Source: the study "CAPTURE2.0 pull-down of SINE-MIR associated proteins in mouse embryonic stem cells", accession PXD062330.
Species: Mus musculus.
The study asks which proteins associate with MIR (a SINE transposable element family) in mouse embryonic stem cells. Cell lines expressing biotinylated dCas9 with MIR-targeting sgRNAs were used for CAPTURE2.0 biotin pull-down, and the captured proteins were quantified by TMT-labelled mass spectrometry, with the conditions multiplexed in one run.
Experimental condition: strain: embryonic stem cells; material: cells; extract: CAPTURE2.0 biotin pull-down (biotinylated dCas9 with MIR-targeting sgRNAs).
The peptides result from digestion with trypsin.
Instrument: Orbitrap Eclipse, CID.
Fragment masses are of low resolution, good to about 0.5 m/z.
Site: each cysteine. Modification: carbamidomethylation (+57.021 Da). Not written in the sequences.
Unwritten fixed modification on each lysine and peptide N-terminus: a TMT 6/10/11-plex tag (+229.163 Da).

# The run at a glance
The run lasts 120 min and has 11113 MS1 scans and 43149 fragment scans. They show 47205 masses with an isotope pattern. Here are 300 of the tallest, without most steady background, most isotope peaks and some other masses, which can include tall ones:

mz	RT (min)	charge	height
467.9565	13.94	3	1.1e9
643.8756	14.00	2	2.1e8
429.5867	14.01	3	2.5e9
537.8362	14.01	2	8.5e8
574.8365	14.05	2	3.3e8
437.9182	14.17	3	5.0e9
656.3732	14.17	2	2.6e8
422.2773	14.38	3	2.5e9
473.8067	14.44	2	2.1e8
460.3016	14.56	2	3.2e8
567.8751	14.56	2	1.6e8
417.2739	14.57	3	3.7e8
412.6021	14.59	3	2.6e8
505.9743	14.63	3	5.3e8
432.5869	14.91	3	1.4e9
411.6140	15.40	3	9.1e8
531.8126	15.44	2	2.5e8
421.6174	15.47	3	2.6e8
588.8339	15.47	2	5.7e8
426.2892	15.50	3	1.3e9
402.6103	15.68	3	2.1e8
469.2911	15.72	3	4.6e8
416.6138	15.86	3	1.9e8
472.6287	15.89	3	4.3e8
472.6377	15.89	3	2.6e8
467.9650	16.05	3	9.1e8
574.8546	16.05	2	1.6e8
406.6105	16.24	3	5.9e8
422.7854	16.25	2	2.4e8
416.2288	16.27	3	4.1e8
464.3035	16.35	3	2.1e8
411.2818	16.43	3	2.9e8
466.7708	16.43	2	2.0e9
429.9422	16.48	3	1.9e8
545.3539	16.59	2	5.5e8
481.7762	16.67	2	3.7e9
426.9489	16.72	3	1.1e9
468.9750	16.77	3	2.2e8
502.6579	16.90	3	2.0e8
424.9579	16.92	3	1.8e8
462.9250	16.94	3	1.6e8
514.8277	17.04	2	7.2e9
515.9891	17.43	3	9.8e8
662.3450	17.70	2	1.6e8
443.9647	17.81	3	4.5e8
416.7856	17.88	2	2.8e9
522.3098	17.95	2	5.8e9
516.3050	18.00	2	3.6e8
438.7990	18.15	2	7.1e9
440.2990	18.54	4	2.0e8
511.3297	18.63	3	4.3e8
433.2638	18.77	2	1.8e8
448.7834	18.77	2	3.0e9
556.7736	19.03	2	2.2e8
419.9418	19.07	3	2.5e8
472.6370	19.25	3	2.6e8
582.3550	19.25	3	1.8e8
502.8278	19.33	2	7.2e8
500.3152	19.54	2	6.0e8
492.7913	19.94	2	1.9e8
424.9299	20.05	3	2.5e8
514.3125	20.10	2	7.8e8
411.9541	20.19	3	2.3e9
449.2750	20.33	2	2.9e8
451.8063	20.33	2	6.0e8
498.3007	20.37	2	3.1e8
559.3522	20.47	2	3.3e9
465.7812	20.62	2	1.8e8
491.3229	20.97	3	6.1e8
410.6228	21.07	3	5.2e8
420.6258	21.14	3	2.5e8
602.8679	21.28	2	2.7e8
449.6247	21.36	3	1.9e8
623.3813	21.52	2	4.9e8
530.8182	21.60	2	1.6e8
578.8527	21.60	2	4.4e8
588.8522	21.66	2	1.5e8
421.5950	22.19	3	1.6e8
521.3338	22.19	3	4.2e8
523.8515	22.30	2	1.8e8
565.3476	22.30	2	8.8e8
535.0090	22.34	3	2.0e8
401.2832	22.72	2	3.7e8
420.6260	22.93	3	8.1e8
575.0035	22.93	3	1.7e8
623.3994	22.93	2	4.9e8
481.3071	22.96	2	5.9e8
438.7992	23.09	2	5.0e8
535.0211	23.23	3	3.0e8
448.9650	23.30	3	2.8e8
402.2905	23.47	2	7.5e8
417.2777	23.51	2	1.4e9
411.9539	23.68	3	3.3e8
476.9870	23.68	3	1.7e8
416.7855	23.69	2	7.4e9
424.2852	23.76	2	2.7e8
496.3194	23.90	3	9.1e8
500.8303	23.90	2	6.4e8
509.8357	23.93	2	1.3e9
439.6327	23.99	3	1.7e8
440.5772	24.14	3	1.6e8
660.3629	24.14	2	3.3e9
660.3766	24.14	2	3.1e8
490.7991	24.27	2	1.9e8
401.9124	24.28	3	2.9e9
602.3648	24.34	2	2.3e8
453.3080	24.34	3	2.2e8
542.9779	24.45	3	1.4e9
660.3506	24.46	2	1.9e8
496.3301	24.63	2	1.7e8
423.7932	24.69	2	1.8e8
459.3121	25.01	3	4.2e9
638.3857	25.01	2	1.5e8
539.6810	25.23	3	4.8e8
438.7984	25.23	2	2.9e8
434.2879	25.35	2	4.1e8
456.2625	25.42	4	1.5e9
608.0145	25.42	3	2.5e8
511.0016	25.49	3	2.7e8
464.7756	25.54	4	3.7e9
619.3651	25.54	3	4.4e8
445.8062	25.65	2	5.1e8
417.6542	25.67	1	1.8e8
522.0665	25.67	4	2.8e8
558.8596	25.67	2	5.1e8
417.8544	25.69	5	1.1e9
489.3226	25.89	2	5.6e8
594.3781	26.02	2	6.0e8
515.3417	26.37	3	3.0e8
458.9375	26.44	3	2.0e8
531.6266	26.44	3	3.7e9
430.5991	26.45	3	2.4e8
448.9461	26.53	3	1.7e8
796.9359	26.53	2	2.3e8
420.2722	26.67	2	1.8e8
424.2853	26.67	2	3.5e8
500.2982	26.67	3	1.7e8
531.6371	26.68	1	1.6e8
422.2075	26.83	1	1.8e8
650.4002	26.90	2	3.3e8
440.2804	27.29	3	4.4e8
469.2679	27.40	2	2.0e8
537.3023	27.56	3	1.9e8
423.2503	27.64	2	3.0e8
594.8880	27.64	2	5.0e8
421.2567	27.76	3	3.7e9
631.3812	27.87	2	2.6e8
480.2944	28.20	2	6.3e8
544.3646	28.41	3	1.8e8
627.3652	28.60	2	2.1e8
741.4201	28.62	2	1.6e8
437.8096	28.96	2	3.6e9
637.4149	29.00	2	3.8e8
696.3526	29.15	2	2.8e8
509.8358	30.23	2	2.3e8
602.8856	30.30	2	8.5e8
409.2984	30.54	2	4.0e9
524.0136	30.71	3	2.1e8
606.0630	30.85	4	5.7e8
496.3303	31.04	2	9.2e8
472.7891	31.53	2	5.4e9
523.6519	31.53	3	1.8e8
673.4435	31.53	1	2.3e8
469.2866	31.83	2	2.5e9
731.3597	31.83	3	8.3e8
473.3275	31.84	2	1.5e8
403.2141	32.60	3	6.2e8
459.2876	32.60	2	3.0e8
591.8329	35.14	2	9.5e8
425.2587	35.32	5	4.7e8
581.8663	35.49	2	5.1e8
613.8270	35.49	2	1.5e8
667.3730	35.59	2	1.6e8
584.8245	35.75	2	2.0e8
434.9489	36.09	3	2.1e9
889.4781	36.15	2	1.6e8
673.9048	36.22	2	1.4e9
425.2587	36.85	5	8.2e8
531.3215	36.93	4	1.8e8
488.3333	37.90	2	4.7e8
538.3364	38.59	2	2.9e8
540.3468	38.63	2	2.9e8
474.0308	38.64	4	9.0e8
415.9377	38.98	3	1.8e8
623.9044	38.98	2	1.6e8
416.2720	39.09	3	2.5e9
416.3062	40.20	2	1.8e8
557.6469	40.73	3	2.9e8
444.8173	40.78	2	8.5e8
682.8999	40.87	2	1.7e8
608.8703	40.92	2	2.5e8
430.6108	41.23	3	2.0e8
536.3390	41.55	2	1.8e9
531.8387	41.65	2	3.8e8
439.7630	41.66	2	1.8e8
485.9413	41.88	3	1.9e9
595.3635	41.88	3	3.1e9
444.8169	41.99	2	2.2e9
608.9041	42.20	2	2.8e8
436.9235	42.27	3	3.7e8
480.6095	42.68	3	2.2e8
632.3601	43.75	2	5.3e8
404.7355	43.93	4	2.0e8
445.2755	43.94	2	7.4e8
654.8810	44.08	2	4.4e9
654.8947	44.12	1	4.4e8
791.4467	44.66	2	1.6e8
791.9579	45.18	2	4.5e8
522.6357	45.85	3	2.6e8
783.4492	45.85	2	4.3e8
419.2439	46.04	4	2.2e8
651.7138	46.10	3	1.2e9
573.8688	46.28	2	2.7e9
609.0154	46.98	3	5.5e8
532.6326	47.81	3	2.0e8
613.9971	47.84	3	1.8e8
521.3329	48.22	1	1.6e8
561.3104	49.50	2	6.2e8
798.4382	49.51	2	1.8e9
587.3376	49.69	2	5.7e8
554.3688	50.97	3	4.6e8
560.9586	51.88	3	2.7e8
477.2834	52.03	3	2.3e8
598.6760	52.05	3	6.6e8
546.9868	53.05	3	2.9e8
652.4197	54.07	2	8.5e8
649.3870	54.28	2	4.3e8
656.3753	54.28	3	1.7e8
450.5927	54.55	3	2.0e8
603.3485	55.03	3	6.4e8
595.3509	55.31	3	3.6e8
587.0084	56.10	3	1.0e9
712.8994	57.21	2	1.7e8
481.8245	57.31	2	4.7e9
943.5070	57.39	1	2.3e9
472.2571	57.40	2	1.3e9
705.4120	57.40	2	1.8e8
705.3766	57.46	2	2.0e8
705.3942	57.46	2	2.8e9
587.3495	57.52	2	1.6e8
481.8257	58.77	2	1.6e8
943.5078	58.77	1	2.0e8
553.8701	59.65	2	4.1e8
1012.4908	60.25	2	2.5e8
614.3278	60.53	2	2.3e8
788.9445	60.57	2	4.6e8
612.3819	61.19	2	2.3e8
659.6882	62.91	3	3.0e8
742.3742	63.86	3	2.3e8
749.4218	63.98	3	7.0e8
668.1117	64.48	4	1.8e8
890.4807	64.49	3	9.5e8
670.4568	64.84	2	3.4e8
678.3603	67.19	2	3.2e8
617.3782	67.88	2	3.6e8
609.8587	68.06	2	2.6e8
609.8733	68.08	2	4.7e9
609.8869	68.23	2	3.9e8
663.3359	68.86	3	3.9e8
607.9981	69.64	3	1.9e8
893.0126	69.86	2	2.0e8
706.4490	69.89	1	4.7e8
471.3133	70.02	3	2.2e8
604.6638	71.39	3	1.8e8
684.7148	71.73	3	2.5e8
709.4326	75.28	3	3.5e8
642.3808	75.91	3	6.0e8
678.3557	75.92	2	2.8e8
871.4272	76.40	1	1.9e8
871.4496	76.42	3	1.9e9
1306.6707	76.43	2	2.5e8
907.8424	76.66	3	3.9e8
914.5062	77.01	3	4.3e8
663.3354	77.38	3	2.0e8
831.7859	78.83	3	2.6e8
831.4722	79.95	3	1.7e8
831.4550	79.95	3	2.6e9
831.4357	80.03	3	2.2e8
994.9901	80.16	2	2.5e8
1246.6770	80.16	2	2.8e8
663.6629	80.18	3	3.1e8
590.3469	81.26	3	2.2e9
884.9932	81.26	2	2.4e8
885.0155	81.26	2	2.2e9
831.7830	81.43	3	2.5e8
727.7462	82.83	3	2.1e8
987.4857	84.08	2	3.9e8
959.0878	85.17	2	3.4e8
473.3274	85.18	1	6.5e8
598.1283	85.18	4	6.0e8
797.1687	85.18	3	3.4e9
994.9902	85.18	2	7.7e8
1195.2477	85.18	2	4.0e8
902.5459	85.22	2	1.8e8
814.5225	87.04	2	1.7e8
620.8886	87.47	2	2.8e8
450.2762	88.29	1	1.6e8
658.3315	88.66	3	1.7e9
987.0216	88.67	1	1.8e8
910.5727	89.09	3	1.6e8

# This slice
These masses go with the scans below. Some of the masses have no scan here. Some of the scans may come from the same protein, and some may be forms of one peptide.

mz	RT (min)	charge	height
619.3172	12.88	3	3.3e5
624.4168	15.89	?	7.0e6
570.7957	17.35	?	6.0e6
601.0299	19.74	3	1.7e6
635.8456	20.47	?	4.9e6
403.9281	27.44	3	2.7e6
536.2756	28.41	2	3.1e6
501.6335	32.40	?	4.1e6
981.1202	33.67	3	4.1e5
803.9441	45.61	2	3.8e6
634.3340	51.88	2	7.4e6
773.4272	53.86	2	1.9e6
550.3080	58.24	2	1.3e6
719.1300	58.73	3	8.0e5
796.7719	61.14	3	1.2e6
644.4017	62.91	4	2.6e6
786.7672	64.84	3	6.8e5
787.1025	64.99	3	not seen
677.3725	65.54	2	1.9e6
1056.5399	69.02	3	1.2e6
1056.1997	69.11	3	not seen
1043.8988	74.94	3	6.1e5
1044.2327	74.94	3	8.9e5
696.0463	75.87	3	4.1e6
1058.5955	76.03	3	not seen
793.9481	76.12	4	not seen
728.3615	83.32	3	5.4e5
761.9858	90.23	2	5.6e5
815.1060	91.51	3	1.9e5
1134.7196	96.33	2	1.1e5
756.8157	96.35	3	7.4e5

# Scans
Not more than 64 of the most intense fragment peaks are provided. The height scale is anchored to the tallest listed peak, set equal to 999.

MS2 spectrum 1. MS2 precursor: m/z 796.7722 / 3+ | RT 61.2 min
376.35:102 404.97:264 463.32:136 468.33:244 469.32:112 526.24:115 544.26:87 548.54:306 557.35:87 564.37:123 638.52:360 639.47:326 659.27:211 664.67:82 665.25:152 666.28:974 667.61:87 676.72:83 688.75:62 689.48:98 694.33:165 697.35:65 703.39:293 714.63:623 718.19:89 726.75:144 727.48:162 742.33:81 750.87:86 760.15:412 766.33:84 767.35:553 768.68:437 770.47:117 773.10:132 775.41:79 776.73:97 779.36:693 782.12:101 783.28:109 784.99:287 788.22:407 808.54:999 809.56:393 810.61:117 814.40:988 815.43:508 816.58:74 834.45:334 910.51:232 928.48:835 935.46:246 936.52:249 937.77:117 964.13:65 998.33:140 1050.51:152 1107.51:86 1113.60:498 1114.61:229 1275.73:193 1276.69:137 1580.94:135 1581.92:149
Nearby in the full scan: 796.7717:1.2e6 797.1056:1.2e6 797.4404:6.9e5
Peptide candidates:
1. TPEASVPTTPELQPFTSK 0.99
From: Mediator of DNA damage checkpoint protein 1 (Mdc1, Q5PSV9)
Peak annotations: y5 at 808.54; b6 at 814.40; b6 iso1 at 815.43; b9 at 1113.60; y12^2 at 788.22; y5 iso1 at 809.56; y9^2 at 638.52; b9-18^2 at 548.54; y5^2 at 404.97; y6 at 936.52; b9 iso1 at 1114.61; y9 at 1275.73; y4-17 at 694.33; b13 iso1 at 1581.92; b12^2 at 726.75; y9 iso1 at 1276.69; y2 at 463.32; b13 at 1580.94; y3 at 564.37; y1 at 376.35; b13-18^2 at 782.12; b3 or b9^2 at 557.35; b5-18 at 697.35; y10^2 at 688.75

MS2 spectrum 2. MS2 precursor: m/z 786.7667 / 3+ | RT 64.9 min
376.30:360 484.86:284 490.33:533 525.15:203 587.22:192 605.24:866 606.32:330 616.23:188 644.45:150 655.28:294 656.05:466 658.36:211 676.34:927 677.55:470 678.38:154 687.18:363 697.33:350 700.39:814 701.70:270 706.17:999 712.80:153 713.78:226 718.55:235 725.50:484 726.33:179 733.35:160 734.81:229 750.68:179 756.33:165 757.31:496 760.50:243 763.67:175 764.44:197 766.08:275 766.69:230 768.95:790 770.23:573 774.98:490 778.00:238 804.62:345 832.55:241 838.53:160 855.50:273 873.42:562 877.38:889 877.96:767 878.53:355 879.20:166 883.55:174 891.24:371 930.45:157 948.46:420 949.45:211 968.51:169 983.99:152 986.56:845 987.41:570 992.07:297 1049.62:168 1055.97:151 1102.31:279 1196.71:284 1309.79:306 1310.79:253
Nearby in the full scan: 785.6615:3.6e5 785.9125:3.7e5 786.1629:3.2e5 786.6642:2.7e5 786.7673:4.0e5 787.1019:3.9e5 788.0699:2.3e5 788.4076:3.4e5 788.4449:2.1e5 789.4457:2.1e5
Peptide candidates:
1. DLEGLASAPIITGSQADGGK 0.99
From: Mediator of DNA damage checkpoint protein 1 (Mdc1, Q5PSV9)
Peak annotations: b12^2 at 706.17; y5 at 676.34; b16^2 at 877.38; y4 at 605.24; b8 at 986.56; b14-18^2 at 768.95; b8 iso1 at 987.41; y3 at 490.33; b5 at 757.31; b13-18^2 at 725.50; y8 at 948.46; y7 at 891.24; y12^2 at 687.18; y1 at 376.30; y6 at 804.62; y4 iso1 at 606.32; b11 at 1309.79; b19^2 at 992.07; b11^2 at 655.28; b10 at 1196.71; y14^2 at 766.08; b11 iso1 at 1310.79; b14^2 at 778.00; b13^2 at 734.81; y5-18 at 658.36; y8 iso1 at 949.45; b3 at 587.22; b8-18 at 968.51; y9 at 1049.62; y8-18 at 930.45; b4 at 644.45

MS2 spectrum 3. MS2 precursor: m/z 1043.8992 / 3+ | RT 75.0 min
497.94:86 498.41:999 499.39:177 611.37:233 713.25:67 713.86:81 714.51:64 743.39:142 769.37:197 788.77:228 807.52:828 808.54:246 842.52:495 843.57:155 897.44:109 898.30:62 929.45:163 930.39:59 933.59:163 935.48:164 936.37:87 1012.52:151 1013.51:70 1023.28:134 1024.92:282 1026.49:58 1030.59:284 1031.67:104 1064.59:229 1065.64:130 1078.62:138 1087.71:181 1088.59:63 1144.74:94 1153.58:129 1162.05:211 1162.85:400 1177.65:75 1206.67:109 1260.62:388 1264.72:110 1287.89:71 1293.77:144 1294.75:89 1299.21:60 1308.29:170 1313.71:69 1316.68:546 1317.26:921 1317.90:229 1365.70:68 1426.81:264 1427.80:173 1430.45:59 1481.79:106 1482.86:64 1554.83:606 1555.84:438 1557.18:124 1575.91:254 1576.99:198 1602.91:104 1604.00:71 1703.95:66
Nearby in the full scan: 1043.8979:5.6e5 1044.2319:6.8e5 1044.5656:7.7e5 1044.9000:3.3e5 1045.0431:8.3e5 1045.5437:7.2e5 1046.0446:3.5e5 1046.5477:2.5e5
Peptide candidates:
1. TPESVVSTGPELQPLTSIEQPVIPEPR 0.99
From: Mediator of DNA damage checkpoint protein 1 (Mdc1, Q5PSV9)
Peak annotations: y4 at 498.41; y7 at 807.52; b13 at 1554.83; b23^2 at 1316.68; b6 at 842.52; b13 iso1 at 1555.84; b22^2 at 1260.62; b8 at 1030.59; b12 at 1426.81; y14 at 1575.91; y7 iso1 at 808.54; y5 at 611.37; y9 at 1064.59; y14^2 at 788.77; b20^2 at 1162.05; y14 iso1 at 1576.99; b9 at 1087.71; y4 iso1 at 499.39; b12 iso1 at 1427.80; y8 at 935.48; b16^2 at 933.59; b7 at 929.45; b6 iso1 at 843.57; b8-18 at 1012.52; b5 at 743.39; y9 iso1 at 1065.64; y11 at 1264.72; b8 iso1 at 1031.67; y21^2 at 1144.74; y8 iso1 at 936.37; y10 at 1177.65; b8-18 iso1 at 1013.51; b11 at 1313.71; y12 at 1365.70; y15 at 1703.95; b9 iso1 at 1088.59; b7 iso1 at 930.39

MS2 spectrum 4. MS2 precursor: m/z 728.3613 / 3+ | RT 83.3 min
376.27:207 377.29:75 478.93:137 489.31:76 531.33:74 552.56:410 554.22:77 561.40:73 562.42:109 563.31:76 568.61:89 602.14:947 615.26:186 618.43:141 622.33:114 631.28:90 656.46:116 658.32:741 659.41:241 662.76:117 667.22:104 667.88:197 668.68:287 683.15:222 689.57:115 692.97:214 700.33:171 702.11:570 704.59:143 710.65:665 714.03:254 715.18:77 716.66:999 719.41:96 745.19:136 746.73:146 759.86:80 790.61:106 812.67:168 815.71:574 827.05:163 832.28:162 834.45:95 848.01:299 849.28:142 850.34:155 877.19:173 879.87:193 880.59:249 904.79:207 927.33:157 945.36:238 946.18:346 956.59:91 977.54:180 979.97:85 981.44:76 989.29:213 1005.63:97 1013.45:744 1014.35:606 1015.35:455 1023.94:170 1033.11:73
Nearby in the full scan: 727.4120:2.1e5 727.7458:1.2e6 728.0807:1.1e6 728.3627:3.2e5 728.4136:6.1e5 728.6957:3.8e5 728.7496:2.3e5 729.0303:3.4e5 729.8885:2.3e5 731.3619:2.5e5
Peptide candidates:
1. QEATPEAFVLSNLEMSST 0.90
From: Mediator of DNA damage checkpoint protein 1 (Mdc1, Q5PSV9)
Peak annotations: b9^2 at 602.14; b10^2 at 658.32; b13^2 at 815.71; b11^2 at 702.11; b16^2 at 989.29; b14^2 at 879.87; y8-18 at 850.34; y6 at 667.22; b7 at 956.59; y5 at 554.22; y9 at 981.44

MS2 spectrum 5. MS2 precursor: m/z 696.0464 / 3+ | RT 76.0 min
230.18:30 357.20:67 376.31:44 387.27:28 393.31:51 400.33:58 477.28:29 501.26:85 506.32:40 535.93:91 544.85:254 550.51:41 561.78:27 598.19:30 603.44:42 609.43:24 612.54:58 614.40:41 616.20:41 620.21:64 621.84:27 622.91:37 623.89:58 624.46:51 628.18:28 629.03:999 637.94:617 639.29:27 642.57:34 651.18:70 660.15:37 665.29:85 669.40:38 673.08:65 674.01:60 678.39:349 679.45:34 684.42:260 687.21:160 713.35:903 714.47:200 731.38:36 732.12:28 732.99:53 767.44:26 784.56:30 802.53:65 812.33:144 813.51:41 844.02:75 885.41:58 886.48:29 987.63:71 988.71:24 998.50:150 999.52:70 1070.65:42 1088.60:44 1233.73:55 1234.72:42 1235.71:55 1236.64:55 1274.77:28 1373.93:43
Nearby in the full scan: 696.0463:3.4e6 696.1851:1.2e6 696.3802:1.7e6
Peptide candidates:
1. LQFLAGQTWVPDTPQR 0.99
From: Developmental pluripotency-associated protein 2 (Dppa2, Q9CWH0)
Peak annotations: b9-18^2 at 629.03; y6 at 713.35; b9^2 at 637.94; y12^2 at 678.39; b8^2 at 544.85; b10^2 at 687.21; y8 at 998.50; y7 at 812.33; b8-18^2 at 535.93; y4 at 501.26; b13^2 at 844.02; b7 at 987.63; y8 iso1 at 999.52; b5 at 802.53; y3 at 400.33; b8 at 1088.60; b8-18 at 1070.65; y10^2 at 614.40; y7 iso1 at 813.51; y5 at 616.20; y9^2 at 550.51; b4 at 731.38; b9 at 1274.77; b7 iso1 at 988.71

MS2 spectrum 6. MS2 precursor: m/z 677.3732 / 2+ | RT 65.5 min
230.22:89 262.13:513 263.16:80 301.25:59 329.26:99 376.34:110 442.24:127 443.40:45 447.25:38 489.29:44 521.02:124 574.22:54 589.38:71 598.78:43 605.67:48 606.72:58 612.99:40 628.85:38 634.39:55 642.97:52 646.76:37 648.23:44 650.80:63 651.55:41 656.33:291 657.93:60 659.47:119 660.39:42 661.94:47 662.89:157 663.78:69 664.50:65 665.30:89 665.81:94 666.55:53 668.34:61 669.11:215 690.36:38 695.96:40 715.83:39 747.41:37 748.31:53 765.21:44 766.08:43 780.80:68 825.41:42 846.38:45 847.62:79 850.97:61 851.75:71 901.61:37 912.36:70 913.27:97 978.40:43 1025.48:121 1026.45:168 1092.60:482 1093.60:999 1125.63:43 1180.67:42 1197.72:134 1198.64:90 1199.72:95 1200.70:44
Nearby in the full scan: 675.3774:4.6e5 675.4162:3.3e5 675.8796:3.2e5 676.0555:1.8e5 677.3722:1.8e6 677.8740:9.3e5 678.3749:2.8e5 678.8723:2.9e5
Peptide candidates:
1. VLFTGVMDSR 0.99
From: Mediator of DNA damage checkpoint protein 1 (Mdc1, Q5PSV9)
Peak annotations: y2 at 262.13; b8 at 1092.60; p-17^2 at 669.11; b2 at 442.24; y9 at 1025.48; b1 at 329.26; b3 at 589.38; y8 at 912.36; p-18^2 at 668.34; a1 at 301.25; y7-17 at 748.31; b6 at 846.38; b2 iso1 at 443.40; b4 at 690.36

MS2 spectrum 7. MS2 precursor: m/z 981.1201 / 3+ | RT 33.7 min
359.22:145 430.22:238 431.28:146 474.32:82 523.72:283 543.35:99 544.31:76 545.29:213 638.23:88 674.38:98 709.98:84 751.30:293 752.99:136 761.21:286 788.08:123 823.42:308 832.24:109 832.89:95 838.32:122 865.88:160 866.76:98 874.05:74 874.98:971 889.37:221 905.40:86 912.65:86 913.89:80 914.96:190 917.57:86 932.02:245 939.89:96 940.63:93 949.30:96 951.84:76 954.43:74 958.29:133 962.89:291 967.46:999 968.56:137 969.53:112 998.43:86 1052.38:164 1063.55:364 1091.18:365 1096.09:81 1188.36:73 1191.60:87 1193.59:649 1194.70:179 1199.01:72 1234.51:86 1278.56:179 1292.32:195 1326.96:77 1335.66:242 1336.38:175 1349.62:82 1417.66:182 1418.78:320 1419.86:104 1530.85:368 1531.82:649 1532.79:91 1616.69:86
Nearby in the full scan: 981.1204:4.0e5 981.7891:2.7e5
Peptide candidates:
1. SYSALSEPEPQSSASQSSGASEADSPR 0.99
From: Mediator of DNA damage checkpoint protein 1 (Mdc1, Q5PSV9)
Peak annotations: b7 at 967.46; y18^2 at 874.98; b9 at 1193.59; b20^2 at 1091.18; y11 at 1063.55; b11 at 1418.78; b14-18^2 at 823.42; b5 at 751.30; y7 at 761.21; b25^2 at 1335.66; y9 at 889.37; y5 at 545.29; b24^2 at 1292.32; y13 at 1278.56; b9 iso1 at 1194.70; y21^2 at 1052.38; y18-18^2 at 865.88; y3 at 359.22; b7 iso1 at 968.56; b13-18^2 at 788.08; b6 at 838.32; b11 iso1 at 1419.86; y6 at 674.38; b16^2 or y19^2 at 939.89; b14^2 at 832.89; b4 at 638.23; y12 at 1191.60; b23^2 at 1234.51; y15-18^2 or b11^2 at 709.98; y4 at 474.32; y14 at 1349.62; y22^2 at 1096.09; y24^2 at 1188.36; b22^2 at 1199.01

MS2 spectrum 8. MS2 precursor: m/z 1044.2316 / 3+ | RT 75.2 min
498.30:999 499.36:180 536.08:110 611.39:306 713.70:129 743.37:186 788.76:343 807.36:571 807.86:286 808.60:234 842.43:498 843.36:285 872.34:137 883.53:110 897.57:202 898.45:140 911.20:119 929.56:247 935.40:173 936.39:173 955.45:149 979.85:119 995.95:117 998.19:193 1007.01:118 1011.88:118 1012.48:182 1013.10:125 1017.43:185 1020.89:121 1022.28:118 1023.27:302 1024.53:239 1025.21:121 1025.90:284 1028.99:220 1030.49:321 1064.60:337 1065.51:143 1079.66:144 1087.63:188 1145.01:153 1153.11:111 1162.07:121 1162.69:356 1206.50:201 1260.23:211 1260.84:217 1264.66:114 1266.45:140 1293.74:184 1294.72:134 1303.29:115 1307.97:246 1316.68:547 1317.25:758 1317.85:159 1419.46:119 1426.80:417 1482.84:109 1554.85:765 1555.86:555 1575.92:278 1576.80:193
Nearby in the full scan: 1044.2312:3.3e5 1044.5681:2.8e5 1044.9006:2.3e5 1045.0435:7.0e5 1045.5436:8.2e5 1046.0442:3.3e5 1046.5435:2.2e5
Peptide candidates:
1. TPESVVSTGPELQPLTSIEQPVIPEPR via the M+1 peak 0.90
2. TPESVVSTGPELQ[+0.9840]PLTSIEQPVIPEPR 0.05
From: Mediator of DNA damage checkpoint protein 1 (Mdc1, Q5PSV9)
Peak annotations, taking the likeliest candidate: y4 at 498.30; b13 at 1554.85; y7 at 807.36; b13 iso1 at 1555.86; b23^2 at 1316.68; b6 at 842.43; b12 at 1426.80; y14^2 at 788.76; y9 at 1064.60; b8 at 1030.49; y5 at 611.39; b6 iso1 at 843.36; y14 at 1575.92; b7 at 929.56; b23-18^2 at 1307.97; b22^2 at 1260.23; y14 iso1 at 1576.80; b9 at 1087.63; b5 at 743.37; y4 iso1 at 499.36; y9 iso1 at 1065.51; y18-18^2 at 1013.10; b20^2 at 1162.07; y18^2 at 1022.28; y11 at 1264.66; b20-18^2 at 1153.11

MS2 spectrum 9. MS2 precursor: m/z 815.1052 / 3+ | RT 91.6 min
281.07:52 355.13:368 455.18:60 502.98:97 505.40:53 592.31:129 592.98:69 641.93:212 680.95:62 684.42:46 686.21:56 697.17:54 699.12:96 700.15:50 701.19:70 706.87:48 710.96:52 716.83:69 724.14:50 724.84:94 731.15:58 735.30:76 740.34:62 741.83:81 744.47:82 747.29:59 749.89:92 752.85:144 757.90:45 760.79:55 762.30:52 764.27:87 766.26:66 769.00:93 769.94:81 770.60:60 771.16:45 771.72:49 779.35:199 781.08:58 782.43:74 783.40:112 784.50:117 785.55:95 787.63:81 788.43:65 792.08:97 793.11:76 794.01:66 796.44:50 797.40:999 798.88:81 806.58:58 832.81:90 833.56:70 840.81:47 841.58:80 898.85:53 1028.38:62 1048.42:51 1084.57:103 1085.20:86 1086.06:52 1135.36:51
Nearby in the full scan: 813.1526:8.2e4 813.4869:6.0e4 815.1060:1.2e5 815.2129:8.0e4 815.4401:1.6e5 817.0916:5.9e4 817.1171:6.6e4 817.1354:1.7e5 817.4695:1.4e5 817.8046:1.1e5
Peptide candidates:
1. SPNLETLQAVLDGIDMQLTR 0.60
2. something else 0.40
From: PRAME like 36 (Pramel49, J3QMM8), if the peptide is right
Peak annotations: b10^2 at 641.93; b9^2 at 592.31; b13^2 at 784.50; b18^2 or a8 at 1084.57; b5 at 770.60; y9 at 1048.42

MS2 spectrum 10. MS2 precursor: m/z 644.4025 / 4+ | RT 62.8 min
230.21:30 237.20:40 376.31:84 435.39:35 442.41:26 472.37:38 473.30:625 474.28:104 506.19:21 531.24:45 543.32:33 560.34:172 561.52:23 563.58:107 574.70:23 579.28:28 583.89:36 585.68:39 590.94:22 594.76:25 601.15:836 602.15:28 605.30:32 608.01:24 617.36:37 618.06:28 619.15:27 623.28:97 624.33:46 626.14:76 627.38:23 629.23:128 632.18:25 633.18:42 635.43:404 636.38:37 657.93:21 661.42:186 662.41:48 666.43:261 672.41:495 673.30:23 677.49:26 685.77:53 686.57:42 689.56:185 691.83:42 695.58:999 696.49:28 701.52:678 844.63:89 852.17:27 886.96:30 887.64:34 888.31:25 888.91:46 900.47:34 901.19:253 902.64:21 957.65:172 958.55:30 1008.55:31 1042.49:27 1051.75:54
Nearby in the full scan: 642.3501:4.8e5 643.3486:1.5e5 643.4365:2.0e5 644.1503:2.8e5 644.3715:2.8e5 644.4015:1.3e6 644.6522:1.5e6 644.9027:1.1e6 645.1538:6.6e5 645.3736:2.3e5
Peptide candidates:
1. KKEESGVLEILTSPK 0.99
From: Developmental pluripotency-associated protein 2 (Dppa2, Q9CWH0)
Peak annotations: b10^3 at 601.15; b13^3 at 701.52; y2 at 473.30; b12^3 at 672.41; b10^2 at 901.19; y4 at 661.42; y3 at 560.34; b11^2 at 957.65; b9^3 at 563.58; y2 iso1 at 474.28; b9^2 at 844.63; y1 at 376.31; b13^2 at 1051.75; y4 iso1 at 662.41; y6 at 887.64; y3 iso1 at 561.52

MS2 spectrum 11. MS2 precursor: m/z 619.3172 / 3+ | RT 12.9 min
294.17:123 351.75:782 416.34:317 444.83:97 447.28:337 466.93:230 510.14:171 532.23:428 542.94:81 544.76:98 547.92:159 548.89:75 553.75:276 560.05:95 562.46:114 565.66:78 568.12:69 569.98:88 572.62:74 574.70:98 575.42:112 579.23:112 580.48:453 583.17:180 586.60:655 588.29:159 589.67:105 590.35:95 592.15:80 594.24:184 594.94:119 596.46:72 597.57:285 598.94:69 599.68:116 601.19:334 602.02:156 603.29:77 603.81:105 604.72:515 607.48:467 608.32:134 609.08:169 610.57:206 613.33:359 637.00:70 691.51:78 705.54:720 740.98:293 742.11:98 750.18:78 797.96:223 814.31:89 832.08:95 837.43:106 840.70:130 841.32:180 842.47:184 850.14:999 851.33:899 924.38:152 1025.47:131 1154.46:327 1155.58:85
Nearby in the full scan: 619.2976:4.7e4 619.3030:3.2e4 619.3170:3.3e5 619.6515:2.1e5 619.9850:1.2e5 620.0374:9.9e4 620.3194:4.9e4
Peptide candidates:
1. KDETSSSSEANSR 0.99
From: Histone-lysine N-methyltransferase EZH2 (Ezh2, Q61188)
Peak annotations: b2^2 at 351.75; b9^2 at 705.54; p-18^3 at 613.33; y4 at 447.28; y11 at 1154.46; b3^2 at 416.34; b10^2 at 740.98; b7^2 at 597.57; b6^2 at 553.75; b4^2 at 466.93; b11^2 at 797.96; b12^2 at 841.32; b7-18^2 at 588.29; y9 at 924.38; y10 at 1025.47; b1^2 at 294.17; y8 at 837.43; b6-18^2 at 544.76; y11 iso1 at 1155.58; y7 at 750.18

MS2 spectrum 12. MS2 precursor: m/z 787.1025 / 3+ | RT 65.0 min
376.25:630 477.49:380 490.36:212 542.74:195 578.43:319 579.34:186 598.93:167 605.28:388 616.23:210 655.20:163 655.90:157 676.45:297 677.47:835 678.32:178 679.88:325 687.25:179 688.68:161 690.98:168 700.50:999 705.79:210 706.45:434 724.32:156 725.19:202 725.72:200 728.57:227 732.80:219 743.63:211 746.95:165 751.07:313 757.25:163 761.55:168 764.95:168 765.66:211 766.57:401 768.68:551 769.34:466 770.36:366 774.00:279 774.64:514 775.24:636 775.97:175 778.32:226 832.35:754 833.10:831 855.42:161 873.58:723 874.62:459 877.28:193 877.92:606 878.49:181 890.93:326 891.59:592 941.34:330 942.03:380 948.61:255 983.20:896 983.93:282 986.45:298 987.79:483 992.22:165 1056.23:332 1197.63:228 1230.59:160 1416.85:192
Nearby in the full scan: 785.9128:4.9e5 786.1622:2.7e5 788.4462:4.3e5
Peptide candidates:
1. DLEGLASAPIITGSQADGGK via the M+1 peak 0.90
From: Mediator of DNA damage checkpoint protein 1 (Mdc1, Q5PSV9)
Peak annotations: b19-18^2 at 983.20; b15-18^2 at 833.10; y1 at 376.25; b16^2 at 877.92; y7 at 891.59; y4 at 605.28; b8 at 986.45; y5 at 676.45; y8 at 948.61; b14^2 at 778.32; y3 at 490.36; b12^2 at 705.79; a4 at 616.23; y12^2 at 687.25; b10^2 at 598.93; b19^2 at 992.22

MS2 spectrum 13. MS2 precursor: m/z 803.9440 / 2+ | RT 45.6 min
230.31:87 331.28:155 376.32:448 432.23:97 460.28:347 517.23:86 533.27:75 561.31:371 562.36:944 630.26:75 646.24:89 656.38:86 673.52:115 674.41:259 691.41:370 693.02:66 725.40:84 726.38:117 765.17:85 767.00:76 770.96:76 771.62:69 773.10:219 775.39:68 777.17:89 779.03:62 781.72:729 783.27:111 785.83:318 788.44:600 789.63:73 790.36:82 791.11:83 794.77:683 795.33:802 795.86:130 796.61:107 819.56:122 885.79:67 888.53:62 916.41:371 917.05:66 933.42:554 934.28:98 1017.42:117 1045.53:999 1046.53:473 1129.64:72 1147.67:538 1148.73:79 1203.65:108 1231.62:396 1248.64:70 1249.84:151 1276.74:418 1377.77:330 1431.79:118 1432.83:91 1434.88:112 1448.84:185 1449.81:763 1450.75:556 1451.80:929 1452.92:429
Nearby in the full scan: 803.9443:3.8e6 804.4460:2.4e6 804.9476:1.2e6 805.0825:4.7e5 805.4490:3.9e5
Peptide candidates:
1. TETLNQEWK 0.99
From: Histone-lysine N-methyltransferase EZH2 (Ezh2, Q61188)
Peak annotations: b7 at 1045.53; y2 at 562.36; p-18^2 at 795.33; b5 at 788.44; y5 at 933.42; y7 at 1147.67; y1 at 376.32; y8 at 1276.74; b8 at 1231.62; b3 at 561.31; b6 at 916.41; y3 at 691.41; b2 at 460.28; b4 at 674.41; b1 at 331.28; y4 at 819.56; a8 at 1203.65; y5 iso1 at 934.28; a2 at 432.23; b4-18 at 656.38; y7 iso1 at 1148.73; a3 at 533.27; b5 iso1 at 789.63; y7-18 at 1129.64; a6 at 888.53

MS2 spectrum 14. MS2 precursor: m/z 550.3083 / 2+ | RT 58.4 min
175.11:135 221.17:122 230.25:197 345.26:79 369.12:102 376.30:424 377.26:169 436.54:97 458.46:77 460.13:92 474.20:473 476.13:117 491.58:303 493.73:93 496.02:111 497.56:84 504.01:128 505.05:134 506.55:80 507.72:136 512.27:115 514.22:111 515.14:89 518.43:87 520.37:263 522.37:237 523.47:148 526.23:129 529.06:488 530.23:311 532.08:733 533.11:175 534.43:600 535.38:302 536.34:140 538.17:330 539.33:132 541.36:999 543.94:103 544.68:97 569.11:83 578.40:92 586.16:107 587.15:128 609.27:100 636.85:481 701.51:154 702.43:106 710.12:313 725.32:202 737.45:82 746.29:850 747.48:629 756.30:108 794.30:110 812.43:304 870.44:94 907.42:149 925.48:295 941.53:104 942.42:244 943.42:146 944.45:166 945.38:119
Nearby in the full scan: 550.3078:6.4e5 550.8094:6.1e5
Peptide candidates:
1. NFSFSLR 0.99
From: Mediator of DNA damage checkpoint protein 1 (Mdc1, Q5PSV9)
Peak annotations: p-18^2 at 541.36; b2-17 at 474.20; b5 at 812.43; b6 at 925.48; y4 at 522.37; b4 at 725.32; b6-18 at 907.42; y1 at 175.11; y6 at 756.30; y5 at 609.27; b3 at 578.40

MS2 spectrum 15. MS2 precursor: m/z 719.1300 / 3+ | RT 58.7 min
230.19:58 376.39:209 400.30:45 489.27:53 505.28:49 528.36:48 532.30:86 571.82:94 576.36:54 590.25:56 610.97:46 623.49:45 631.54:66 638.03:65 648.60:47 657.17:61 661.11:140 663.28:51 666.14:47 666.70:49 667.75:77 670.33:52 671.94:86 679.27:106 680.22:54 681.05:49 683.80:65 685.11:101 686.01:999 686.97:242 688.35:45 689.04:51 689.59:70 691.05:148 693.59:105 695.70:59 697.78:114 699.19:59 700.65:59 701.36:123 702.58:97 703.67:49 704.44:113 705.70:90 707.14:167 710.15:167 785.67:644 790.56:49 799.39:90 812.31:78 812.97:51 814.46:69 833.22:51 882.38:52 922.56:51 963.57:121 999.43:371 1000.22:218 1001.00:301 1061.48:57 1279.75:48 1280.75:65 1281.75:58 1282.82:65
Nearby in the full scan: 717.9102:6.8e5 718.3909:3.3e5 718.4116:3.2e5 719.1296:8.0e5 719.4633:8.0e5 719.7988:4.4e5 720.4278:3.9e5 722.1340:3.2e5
Peptide candidates:
1. GQIASLTLKPGVGVK 0.99
From: Mediator of DNA damage checkpoint protein 1 (Mdc1, Q5PSV9)
Peak annotations: b9^2 at 686.01; y6 at 785.67; y1 at 376.39; y9^2 at 679.27; y7^2 at 571.82; b6 at 799.39; y3 at 532.30; y12^2 at 814.46; y4 at 631.54; b3 at 528.36; y5 at 688.35

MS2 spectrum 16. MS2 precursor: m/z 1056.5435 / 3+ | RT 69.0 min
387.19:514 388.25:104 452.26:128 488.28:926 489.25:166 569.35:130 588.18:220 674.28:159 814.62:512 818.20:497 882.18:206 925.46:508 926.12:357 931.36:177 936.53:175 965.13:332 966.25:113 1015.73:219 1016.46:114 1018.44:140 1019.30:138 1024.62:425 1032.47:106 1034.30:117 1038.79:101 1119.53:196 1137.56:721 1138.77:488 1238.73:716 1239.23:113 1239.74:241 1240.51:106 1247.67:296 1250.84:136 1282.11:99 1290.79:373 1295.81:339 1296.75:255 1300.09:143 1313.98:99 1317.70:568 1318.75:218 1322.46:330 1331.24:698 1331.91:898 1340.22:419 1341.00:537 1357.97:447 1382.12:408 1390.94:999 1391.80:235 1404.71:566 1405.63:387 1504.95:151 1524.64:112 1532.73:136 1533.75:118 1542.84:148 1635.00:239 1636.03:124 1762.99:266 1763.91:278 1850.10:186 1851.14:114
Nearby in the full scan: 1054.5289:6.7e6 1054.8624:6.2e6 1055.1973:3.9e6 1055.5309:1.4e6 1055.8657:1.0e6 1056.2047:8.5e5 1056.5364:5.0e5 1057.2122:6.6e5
Peptide candidates:
1. VQMPEPLLTGPEIQSPTSTEQSVTPDR via the M+1 peak 0.99
From: Mediator of DNA damage checkpoint protein 1 (Mdc1, Q5PSV9)
Peak annotations: b24^2 at 1390.94; y4 at 488.28; b8 at 1137.56; b9 at 1238.73; b23-18^2 at 1331.24; y12 at 1317.70; y13 at 1404.71; y3 at 387.19; b5 or y15-18^2 at 814.62; b15^2 at 925.46; b13^2 at 818.20; b7 or b17^2 at 1024.62; b23^2 at 1340.22; y13 iso1 at 1405.63; b10 at 1295.81; y18^2 at 965.13; b14 iso1 at 1763.91; b14 at 1762.99; b10 iso1 at 1296.75; b13 at 1635.00; y19^2 or b17-18^2 at 1015.73; y12 iso1 at 1318.75; b14^2 at 882.18; y10 at 1119.53; b15 at 1850.10; y8 at 931.36; y17^2 at 936.53; y4 iso1 at 489.25; y6 at 674.28; y14 at 1532.73; y5-18 or b8^2 at 569.35; b13 iso1 at 1636.03; y14 iso1 at 1533.75; b15 iso1 at 1851.14; y9 at 1032.47; y3 iso1 at 388.25

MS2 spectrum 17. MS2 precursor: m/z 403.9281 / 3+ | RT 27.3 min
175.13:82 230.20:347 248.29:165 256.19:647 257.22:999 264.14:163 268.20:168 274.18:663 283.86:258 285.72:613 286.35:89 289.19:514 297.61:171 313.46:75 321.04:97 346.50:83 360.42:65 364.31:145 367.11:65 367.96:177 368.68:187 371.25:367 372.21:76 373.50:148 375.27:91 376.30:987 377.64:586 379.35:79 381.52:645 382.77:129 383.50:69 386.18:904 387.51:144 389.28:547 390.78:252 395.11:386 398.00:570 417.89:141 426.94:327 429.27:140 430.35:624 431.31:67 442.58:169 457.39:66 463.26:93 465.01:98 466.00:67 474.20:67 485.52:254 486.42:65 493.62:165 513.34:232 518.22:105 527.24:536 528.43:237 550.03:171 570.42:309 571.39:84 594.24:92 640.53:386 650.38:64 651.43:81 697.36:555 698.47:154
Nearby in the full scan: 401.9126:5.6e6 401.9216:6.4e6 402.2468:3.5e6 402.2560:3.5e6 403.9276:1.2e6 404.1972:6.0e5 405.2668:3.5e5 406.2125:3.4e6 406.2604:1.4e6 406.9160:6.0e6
Peptide candidates:
1. TVPLGHK 0.90
From: Mediator of DNA damage checkpoint protein 1 (Mdc1, Q5PSV9)
Peak annotations: y2^2 at 257.22; y1 at 376.30; b2 at 430.35; y3^2 at 285.72; p-18^3 at 398.00; b4 at 640.53; y3 at 570.42; y5^2 at 390.78; y2 at 513.34; b6^2 at 417.89; y3 iso1 at 571.39; b2 iso1 at 431.31

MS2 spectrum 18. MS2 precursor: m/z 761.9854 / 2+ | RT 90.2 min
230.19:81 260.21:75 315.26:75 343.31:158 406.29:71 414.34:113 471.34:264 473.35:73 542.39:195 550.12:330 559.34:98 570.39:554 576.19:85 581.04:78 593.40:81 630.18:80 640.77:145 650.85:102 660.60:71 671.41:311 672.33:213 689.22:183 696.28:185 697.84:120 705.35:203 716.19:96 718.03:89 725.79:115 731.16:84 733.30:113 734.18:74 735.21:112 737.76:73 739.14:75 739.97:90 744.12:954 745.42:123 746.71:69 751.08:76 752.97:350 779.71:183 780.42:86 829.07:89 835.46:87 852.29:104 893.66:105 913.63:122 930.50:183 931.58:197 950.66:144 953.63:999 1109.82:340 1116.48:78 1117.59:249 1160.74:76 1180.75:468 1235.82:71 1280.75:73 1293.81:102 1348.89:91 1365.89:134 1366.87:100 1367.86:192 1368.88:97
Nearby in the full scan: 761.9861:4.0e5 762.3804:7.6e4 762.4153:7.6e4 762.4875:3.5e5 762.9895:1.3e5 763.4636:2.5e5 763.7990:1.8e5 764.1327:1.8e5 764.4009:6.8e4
Peptide candidates:
1. LAGVPLIGWVLR 0.99
From: N-acylneuraminate cytidylyltransferase (Cmas, Q99KK2)
Peak annotations: y8 at 953.63; b4 at 570.39; y11 at 1180.75; p-18^2 at 752.97; y10 at 1109.82; b3 at 471.34; a4 at 542.39; b1 at 343.31; b8 at 950.66; b2 at 414.34; b7 at 893.66; b11 at 1348.89; b6 at 780.42; a1 at 315.26; b10 at 1235.82

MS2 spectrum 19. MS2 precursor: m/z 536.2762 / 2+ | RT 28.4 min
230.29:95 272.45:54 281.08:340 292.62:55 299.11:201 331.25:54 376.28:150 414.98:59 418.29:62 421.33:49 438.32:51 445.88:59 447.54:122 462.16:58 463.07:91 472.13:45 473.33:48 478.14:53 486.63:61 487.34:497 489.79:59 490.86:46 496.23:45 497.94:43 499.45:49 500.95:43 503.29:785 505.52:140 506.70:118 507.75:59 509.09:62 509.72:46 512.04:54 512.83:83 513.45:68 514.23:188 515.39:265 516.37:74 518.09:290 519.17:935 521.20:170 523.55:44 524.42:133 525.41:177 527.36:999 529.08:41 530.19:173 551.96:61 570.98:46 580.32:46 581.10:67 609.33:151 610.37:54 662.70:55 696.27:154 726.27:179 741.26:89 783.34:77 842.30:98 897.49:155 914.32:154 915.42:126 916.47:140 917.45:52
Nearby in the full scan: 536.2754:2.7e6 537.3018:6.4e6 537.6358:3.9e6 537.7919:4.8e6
Peptide candidates:
1. TMFSSNR 0.99
From: Histone-lysine N-methyltransferase EZH2 (Ezh2, Q61188)
Peak annotations: p-18^2 at 527.36; b6 at 897.49; b4 at 696.27; b3 at 609.33; y3 at 376.28; y4 at 463.07; y6 at 741.26; b5 at 783.34; b2 at 462.16; b1 at 331.25

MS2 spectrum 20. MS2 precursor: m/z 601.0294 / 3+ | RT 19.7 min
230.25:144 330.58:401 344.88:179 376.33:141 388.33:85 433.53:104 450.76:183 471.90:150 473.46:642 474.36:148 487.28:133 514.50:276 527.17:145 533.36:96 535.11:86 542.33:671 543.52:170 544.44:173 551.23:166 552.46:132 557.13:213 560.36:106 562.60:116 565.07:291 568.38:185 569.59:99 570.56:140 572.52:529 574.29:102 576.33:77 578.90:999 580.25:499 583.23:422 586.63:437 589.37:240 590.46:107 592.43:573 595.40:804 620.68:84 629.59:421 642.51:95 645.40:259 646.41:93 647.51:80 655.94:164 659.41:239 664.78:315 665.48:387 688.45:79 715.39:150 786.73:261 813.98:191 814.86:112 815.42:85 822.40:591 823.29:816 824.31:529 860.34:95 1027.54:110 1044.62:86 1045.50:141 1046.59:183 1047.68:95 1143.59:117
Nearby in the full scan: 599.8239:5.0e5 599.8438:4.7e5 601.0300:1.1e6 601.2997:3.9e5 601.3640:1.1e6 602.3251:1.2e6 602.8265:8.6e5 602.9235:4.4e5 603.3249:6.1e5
Peptide candidates:
1. TKPNQETAPK 0.99
From: Mediator of DNA damage checkpoint protein 1 (Mdc1, Q5PSV9)
Peak annotations: b6^2 at 578.90; p-18^3 at 595.40; y2 at 473.46; b7^2 at 629.59; b8^2 at 664.78; b5^2 at 514.50; y4 at 645.40; b2^2 at 344.88; y3 at 544.44; b8-18^2 at 655.94; y2 iso1 at 474.36; y1 at 376.33; b5 at 1027.54; y4 iso1 at 646.41; b2 at 688.45

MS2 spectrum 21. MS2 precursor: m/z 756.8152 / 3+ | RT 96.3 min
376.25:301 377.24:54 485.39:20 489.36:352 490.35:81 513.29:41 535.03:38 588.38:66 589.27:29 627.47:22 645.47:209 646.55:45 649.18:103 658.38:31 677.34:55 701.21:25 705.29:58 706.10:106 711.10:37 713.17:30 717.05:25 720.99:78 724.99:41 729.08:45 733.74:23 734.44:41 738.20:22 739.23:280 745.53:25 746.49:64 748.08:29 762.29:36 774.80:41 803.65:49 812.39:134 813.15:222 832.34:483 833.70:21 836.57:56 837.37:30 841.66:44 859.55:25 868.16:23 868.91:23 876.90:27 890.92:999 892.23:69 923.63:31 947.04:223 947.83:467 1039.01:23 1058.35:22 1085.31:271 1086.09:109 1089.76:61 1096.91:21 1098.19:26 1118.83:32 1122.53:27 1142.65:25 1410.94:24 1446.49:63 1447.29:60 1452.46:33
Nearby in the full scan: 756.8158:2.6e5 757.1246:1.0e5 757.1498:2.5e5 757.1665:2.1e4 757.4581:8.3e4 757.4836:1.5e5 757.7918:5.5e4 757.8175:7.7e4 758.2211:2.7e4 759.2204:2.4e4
Peptide candidates:
1. LGLPLLSPEFLLTGVLK 0.99
From: Mediator of DNA damage checkpoint protein 1 (Mdc1, Q5PSV9)
Peak annotations: b15^2 at 890.92; b14-18^2 at 832.34; y2 at 489.36; y1 at 376.25; b16^2 at 947.04; y4 at 645.47; b13^2 at 812.39; b10^2 at 649.18; y2 iso1 at 490.35; y3 at 588.38; y5 at 746.49; b6 at 836.57; y1 iso1 at 377.24; y4 iso1 at 646.55; b3 at 513.29; b7 at 923.63; b6 iso1 at 837.37; y3 iso1 at 589.27; y6 at 859.55; y11^2 at 717.05; y4-18 at 627.47; a3 at 485.39

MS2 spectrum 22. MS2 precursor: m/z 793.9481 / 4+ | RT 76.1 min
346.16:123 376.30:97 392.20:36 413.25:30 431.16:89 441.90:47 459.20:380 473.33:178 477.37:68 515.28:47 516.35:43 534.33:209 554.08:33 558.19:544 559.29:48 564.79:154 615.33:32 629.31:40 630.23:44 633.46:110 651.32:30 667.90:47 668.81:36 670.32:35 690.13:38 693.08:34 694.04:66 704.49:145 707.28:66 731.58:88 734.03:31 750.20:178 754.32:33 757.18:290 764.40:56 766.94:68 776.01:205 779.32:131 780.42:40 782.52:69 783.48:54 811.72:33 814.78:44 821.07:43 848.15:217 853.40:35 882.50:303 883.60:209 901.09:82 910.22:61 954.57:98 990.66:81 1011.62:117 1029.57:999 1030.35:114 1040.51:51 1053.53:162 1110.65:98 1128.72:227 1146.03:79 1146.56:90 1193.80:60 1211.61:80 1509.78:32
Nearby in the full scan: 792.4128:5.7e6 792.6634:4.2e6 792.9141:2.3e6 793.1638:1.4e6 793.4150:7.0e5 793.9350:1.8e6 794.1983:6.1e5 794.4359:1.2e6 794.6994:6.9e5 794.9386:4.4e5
Peptide candidates:
1. TPELIVPVDPELQPSTSTEQPVIPK 0.90
From: Mediator of DNA damage checkpoint protein 1 (Mdc1, Q5PSV9)
Peak annotations: b6 at 882.50; y12^2 at 757.18; b6 iso1 at 883.60; y2 at 473.33; y1 at 376.30; y19^2 at 1146.56; y16^2 at 990.66; y5 at 782.52; b12^2 at 766.94; b9 at 1193.80; y13^2 at 821.07; b4 at 670.32

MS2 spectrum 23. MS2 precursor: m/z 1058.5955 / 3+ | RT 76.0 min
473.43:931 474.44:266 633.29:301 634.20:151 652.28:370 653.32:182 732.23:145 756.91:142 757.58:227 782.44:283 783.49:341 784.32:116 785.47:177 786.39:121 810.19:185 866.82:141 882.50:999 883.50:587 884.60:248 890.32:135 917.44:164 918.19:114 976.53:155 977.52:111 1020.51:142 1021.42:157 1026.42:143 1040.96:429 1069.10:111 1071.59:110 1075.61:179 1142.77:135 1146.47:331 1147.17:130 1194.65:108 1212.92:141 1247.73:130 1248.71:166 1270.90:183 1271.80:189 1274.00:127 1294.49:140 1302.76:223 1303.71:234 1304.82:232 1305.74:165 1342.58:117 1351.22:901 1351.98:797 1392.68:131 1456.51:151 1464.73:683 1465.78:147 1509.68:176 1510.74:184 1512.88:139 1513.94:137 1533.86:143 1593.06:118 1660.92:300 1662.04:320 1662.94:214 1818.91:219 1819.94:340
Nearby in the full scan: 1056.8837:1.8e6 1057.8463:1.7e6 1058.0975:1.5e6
Peptide candidates:
1. TPELIVPVDPELQPSTSTEQPVIPK via the M+1 peak 0.60
2. something else 0.40
From: Mediator of DNA damage checkpoint protein 1 (Mdc1, Q5PSV9), if the peptide is right
Peak annotations: b6 at 882.50; y2 at 473.43; b23^2 at 1351.22; b6 iso1 at 883.50; b4-18 at 652.28; b5 at 783.49; y19^2 at 1146.47; b13 iso1 at 1662.04; b13 at 1660.92; y5 at 782.44; y2 iso1 at 474.44; b4-18 iso1 at 653.32; y12^2 at 756.91; b22^2 at 1294.49; y12 at 1512.88; y12 iso1 at 1513.94; b5 iso1 at 784.32

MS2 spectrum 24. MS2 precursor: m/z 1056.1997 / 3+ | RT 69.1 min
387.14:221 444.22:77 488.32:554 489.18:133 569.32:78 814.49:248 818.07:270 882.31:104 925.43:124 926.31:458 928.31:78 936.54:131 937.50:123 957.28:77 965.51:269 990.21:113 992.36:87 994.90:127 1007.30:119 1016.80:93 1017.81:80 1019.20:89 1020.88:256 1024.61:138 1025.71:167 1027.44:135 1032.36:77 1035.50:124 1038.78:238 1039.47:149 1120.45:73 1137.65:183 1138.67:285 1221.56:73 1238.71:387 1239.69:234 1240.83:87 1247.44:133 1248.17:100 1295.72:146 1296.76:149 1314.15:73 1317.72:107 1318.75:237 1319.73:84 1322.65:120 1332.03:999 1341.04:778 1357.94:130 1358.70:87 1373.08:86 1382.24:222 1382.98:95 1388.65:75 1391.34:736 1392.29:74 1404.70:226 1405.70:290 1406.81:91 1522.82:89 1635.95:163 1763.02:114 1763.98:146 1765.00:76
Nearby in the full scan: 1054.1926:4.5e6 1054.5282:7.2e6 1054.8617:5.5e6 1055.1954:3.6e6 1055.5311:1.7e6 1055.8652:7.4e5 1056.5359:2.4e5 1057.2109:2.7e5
Peptide candidates:
1. VQMPEPLLTGPEIQSPTSTEQSVTPDR 0.90
From: Mediator of DNA damage checkpoint protein 1 (Mdc1, Q5PSV9)
Peak annotations: y4 at 488.32; b9 at 1238.71; b13^2 at 818.07; b5 or y15-18^2 at 814.49; b9 iso1 at 1239.69; y13 at 1404.70; y3 at 387.14; b8 at 1137.65; b10 iso1 at 1296.76; b10 at 1295.72; b14 iso1 at 1763.98; b7 at 1024.61; y4 iso1 at 489.18; b21^2 at 1247.44; y17^2 at 936.54; b15^2 at 925.43; b14 at 1763.02; y12 at 1317.72; b14^2 at 882.31; y5-18 at 569.32; y9 at 1032.36; b9-17 at 1221.56

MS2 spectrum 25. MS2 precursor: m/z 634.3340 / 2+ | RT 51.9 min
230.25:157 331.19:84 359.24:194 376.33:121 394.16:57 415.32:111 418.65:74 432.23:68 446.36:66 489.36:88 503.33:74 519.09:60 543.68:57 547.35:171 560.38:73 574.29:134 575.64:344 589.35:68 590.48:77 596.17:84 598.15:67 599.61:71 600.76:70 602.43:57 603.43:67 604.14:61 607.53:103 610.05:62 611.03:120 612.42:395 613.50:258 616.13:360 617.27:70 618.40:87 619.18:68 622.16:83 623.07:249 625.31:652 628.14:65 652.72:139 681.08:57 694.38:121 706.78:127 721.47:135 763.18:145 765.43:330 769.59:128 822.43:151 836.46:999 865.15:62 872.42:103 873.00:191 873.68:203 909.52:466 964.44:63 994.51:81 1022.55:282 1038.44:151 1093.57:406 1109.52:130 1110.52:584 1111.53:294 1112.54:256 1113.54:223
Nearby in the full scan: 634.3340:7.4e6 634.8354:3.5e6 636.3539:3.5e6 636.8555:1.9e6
Peptide candidates:
1. ESTFAAWAR 0.99
From: Developmental pluripotency-associated protein 2 (Dppa2, Q9CWH0)
Peak annotations: b6 at 836.46; p-18^2 at 625.31; y8 at 909.52; b8 at 1093.57; b5 at 765.43; b7 at 1022.55; b1 at 359.24; b3 at 547.35; y7 at 822.43; y6 at 721.47; y5 at 574.29; b4 at 694.38; y3-17 at 415.32; a1 at 331.19; a7 at 994.51; y4 at 503.33; y3 at 432.23; b2 at 446.36

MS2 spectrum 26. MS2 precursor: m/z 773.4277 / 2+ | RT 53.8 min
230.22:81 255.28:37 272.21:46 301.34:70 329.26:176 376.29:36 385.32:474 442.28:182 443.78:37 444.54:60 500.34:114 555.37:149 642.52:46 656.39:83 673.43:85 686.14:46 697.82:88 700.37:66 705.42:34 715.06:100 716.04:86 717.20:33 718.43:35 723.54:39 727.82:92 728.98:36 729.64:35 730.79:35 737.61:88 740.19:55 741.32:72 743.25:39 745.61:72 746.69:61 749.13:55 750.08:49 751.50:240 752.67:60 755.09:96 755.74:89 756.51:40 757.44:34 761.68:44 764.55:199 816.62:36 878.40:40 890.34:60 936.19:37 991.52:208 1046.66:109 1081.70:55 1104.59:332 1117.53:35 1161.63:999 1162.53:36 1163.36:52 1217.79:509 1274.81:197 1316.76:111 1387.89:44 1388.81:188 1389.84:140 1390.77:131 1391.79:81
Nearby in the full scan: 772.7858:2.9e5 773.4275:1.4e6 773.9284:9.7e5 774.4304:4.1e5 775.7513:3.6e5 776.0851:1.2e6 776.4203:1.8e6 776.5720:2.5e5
Peptide candidates:
1. VIITCTEDLPR 0.99
From: Mediator of DNA damage checkpoint protein 1 (Mdc1, Q5PSV9)
Peak annotations: b8 at 1161.63; y10 at 1217.79; y3 at 385.32; y9 at 1104.59; y8 at 991.52; p-18^2 at 764.55; b9 at 1274.81; b2 at 442.28; b1 at 329.26; b3 at 555.37; y4 at 500.34; b7 at 1046.66; b4 at 656.39; a1 at 301.34; y7 at 890.34; y2 at 272.21; y2-17 at 255.28; b8 iso1 at 1162.53; b5 at 816.62

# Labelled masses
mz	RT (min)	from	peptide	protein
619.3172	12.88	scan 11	KDETSSSSEANSR	Ezh2
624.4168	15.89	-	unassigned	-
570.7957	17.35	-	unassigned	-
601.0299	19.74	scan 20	TKPNQETAPK	Mdc1
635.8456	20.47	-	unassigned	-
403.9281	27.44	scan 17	TVPLGHK	Mdc1
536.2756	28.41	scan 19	TMFSSNR	Ezh2
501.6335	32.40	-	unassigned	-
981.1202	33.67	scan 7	SYSALSEPEPQSSASQSSGASEADSPR	Mdc1
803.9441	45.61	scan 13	TETLNQEWK	Ezh2
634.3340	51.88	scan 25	ESTFAAWAR	Dppa2
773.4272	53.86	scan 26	VIITCTEDLPR	Mdc1
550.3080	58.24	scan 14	NFSFSLR	Mdc1
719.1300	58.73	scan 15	GQIASLTLKPGVGVK	Mdc1
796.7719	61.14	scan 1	TPEASVPTTPELQPFTSK	Mdc1
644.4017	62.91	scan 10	KKEESGVLEILTSPK	Dppa2
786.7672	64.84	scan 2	DLEGLASAPIITGSQADGGK	Mdc1
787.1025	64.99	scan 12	DLEGLASAPIITGSQADGGK via the M+1 peak	Mdc1
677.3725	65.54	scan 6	VLFTGVMDSR	Mdc1
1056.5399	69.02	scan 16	VQMPEPLLTGPEIQSPTSTEQSVTPDR via the M+1 peak	Mdc1
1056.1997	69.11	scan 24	VQMPEPLLTGPEIQSPTSTEQSVTPDR	Mdc1
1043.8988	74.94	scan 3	TPESVVSTGPELQPLTSIEQPVIPEPR	Mdc1
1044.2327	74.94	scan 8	TPESVVSTGPELQPLTSIEQPVIPEPR via the M+1 peak	Mdc1
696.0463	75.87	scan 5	LQFLAGQTWVPDTPQR	Dppa2
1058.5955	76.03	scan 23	TPELIVPVDPELQPSTSTEQPVIPK via the M+1 peak (uncertain)	Mdc1, if the peptide is right
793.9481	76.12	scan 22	TPELIVPVDPELQPSTSTEQPVIPK	Mdc1
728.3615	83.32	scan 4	QEATPEAFVLSNLEMSST	Mdc1
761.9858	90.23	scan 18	LAGVPLIGWVLR	Cmas
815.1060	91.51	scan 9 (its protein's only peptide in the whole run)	SPNLETLQAVLDGIDMQLTR (uncertain)	Pramel49, if the peptide is right (rests on one peptide)
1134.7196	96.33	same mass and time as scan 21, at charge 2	LGLPLLSPEFLLTGVLK	Mdc1
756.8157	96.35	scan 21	LGLPLLSPEFLLTGVLK	Mdc1

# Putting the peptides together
- Scans 1, 2, 3, 4, 6, 7, 8, 12, 14, 15, 16, 17, 20, 21, 22, 24 and 26: 14 peptides of Mediator of DNA damage checkpoint protein 1 (Mdc1, Q5PSV9). These scans cover residues 890-924, 1056-1080, 1090-1116, 1173-1199, 1290-1307, 1412-1445, 1503-1522, 1596-1602, 1656-1666 and 1673-1707 of its 1707 residues. Scan 23 may belong here too.
- Scans 5, 10 and 25: 3 peptides of Developmental pluripotency-associated protein 2 (Dppa2, Q9CWH0). These scans cover residues 159-182 and 232-247 of its 301 residues.
- Scans 11, 13 and 19: 3 peptides of Histone-lysine N-methyltransferase EZH2 (Ezh2, Q61188). These scans cover residues 40-46, 53-61 and 401-413 of its 746 residues.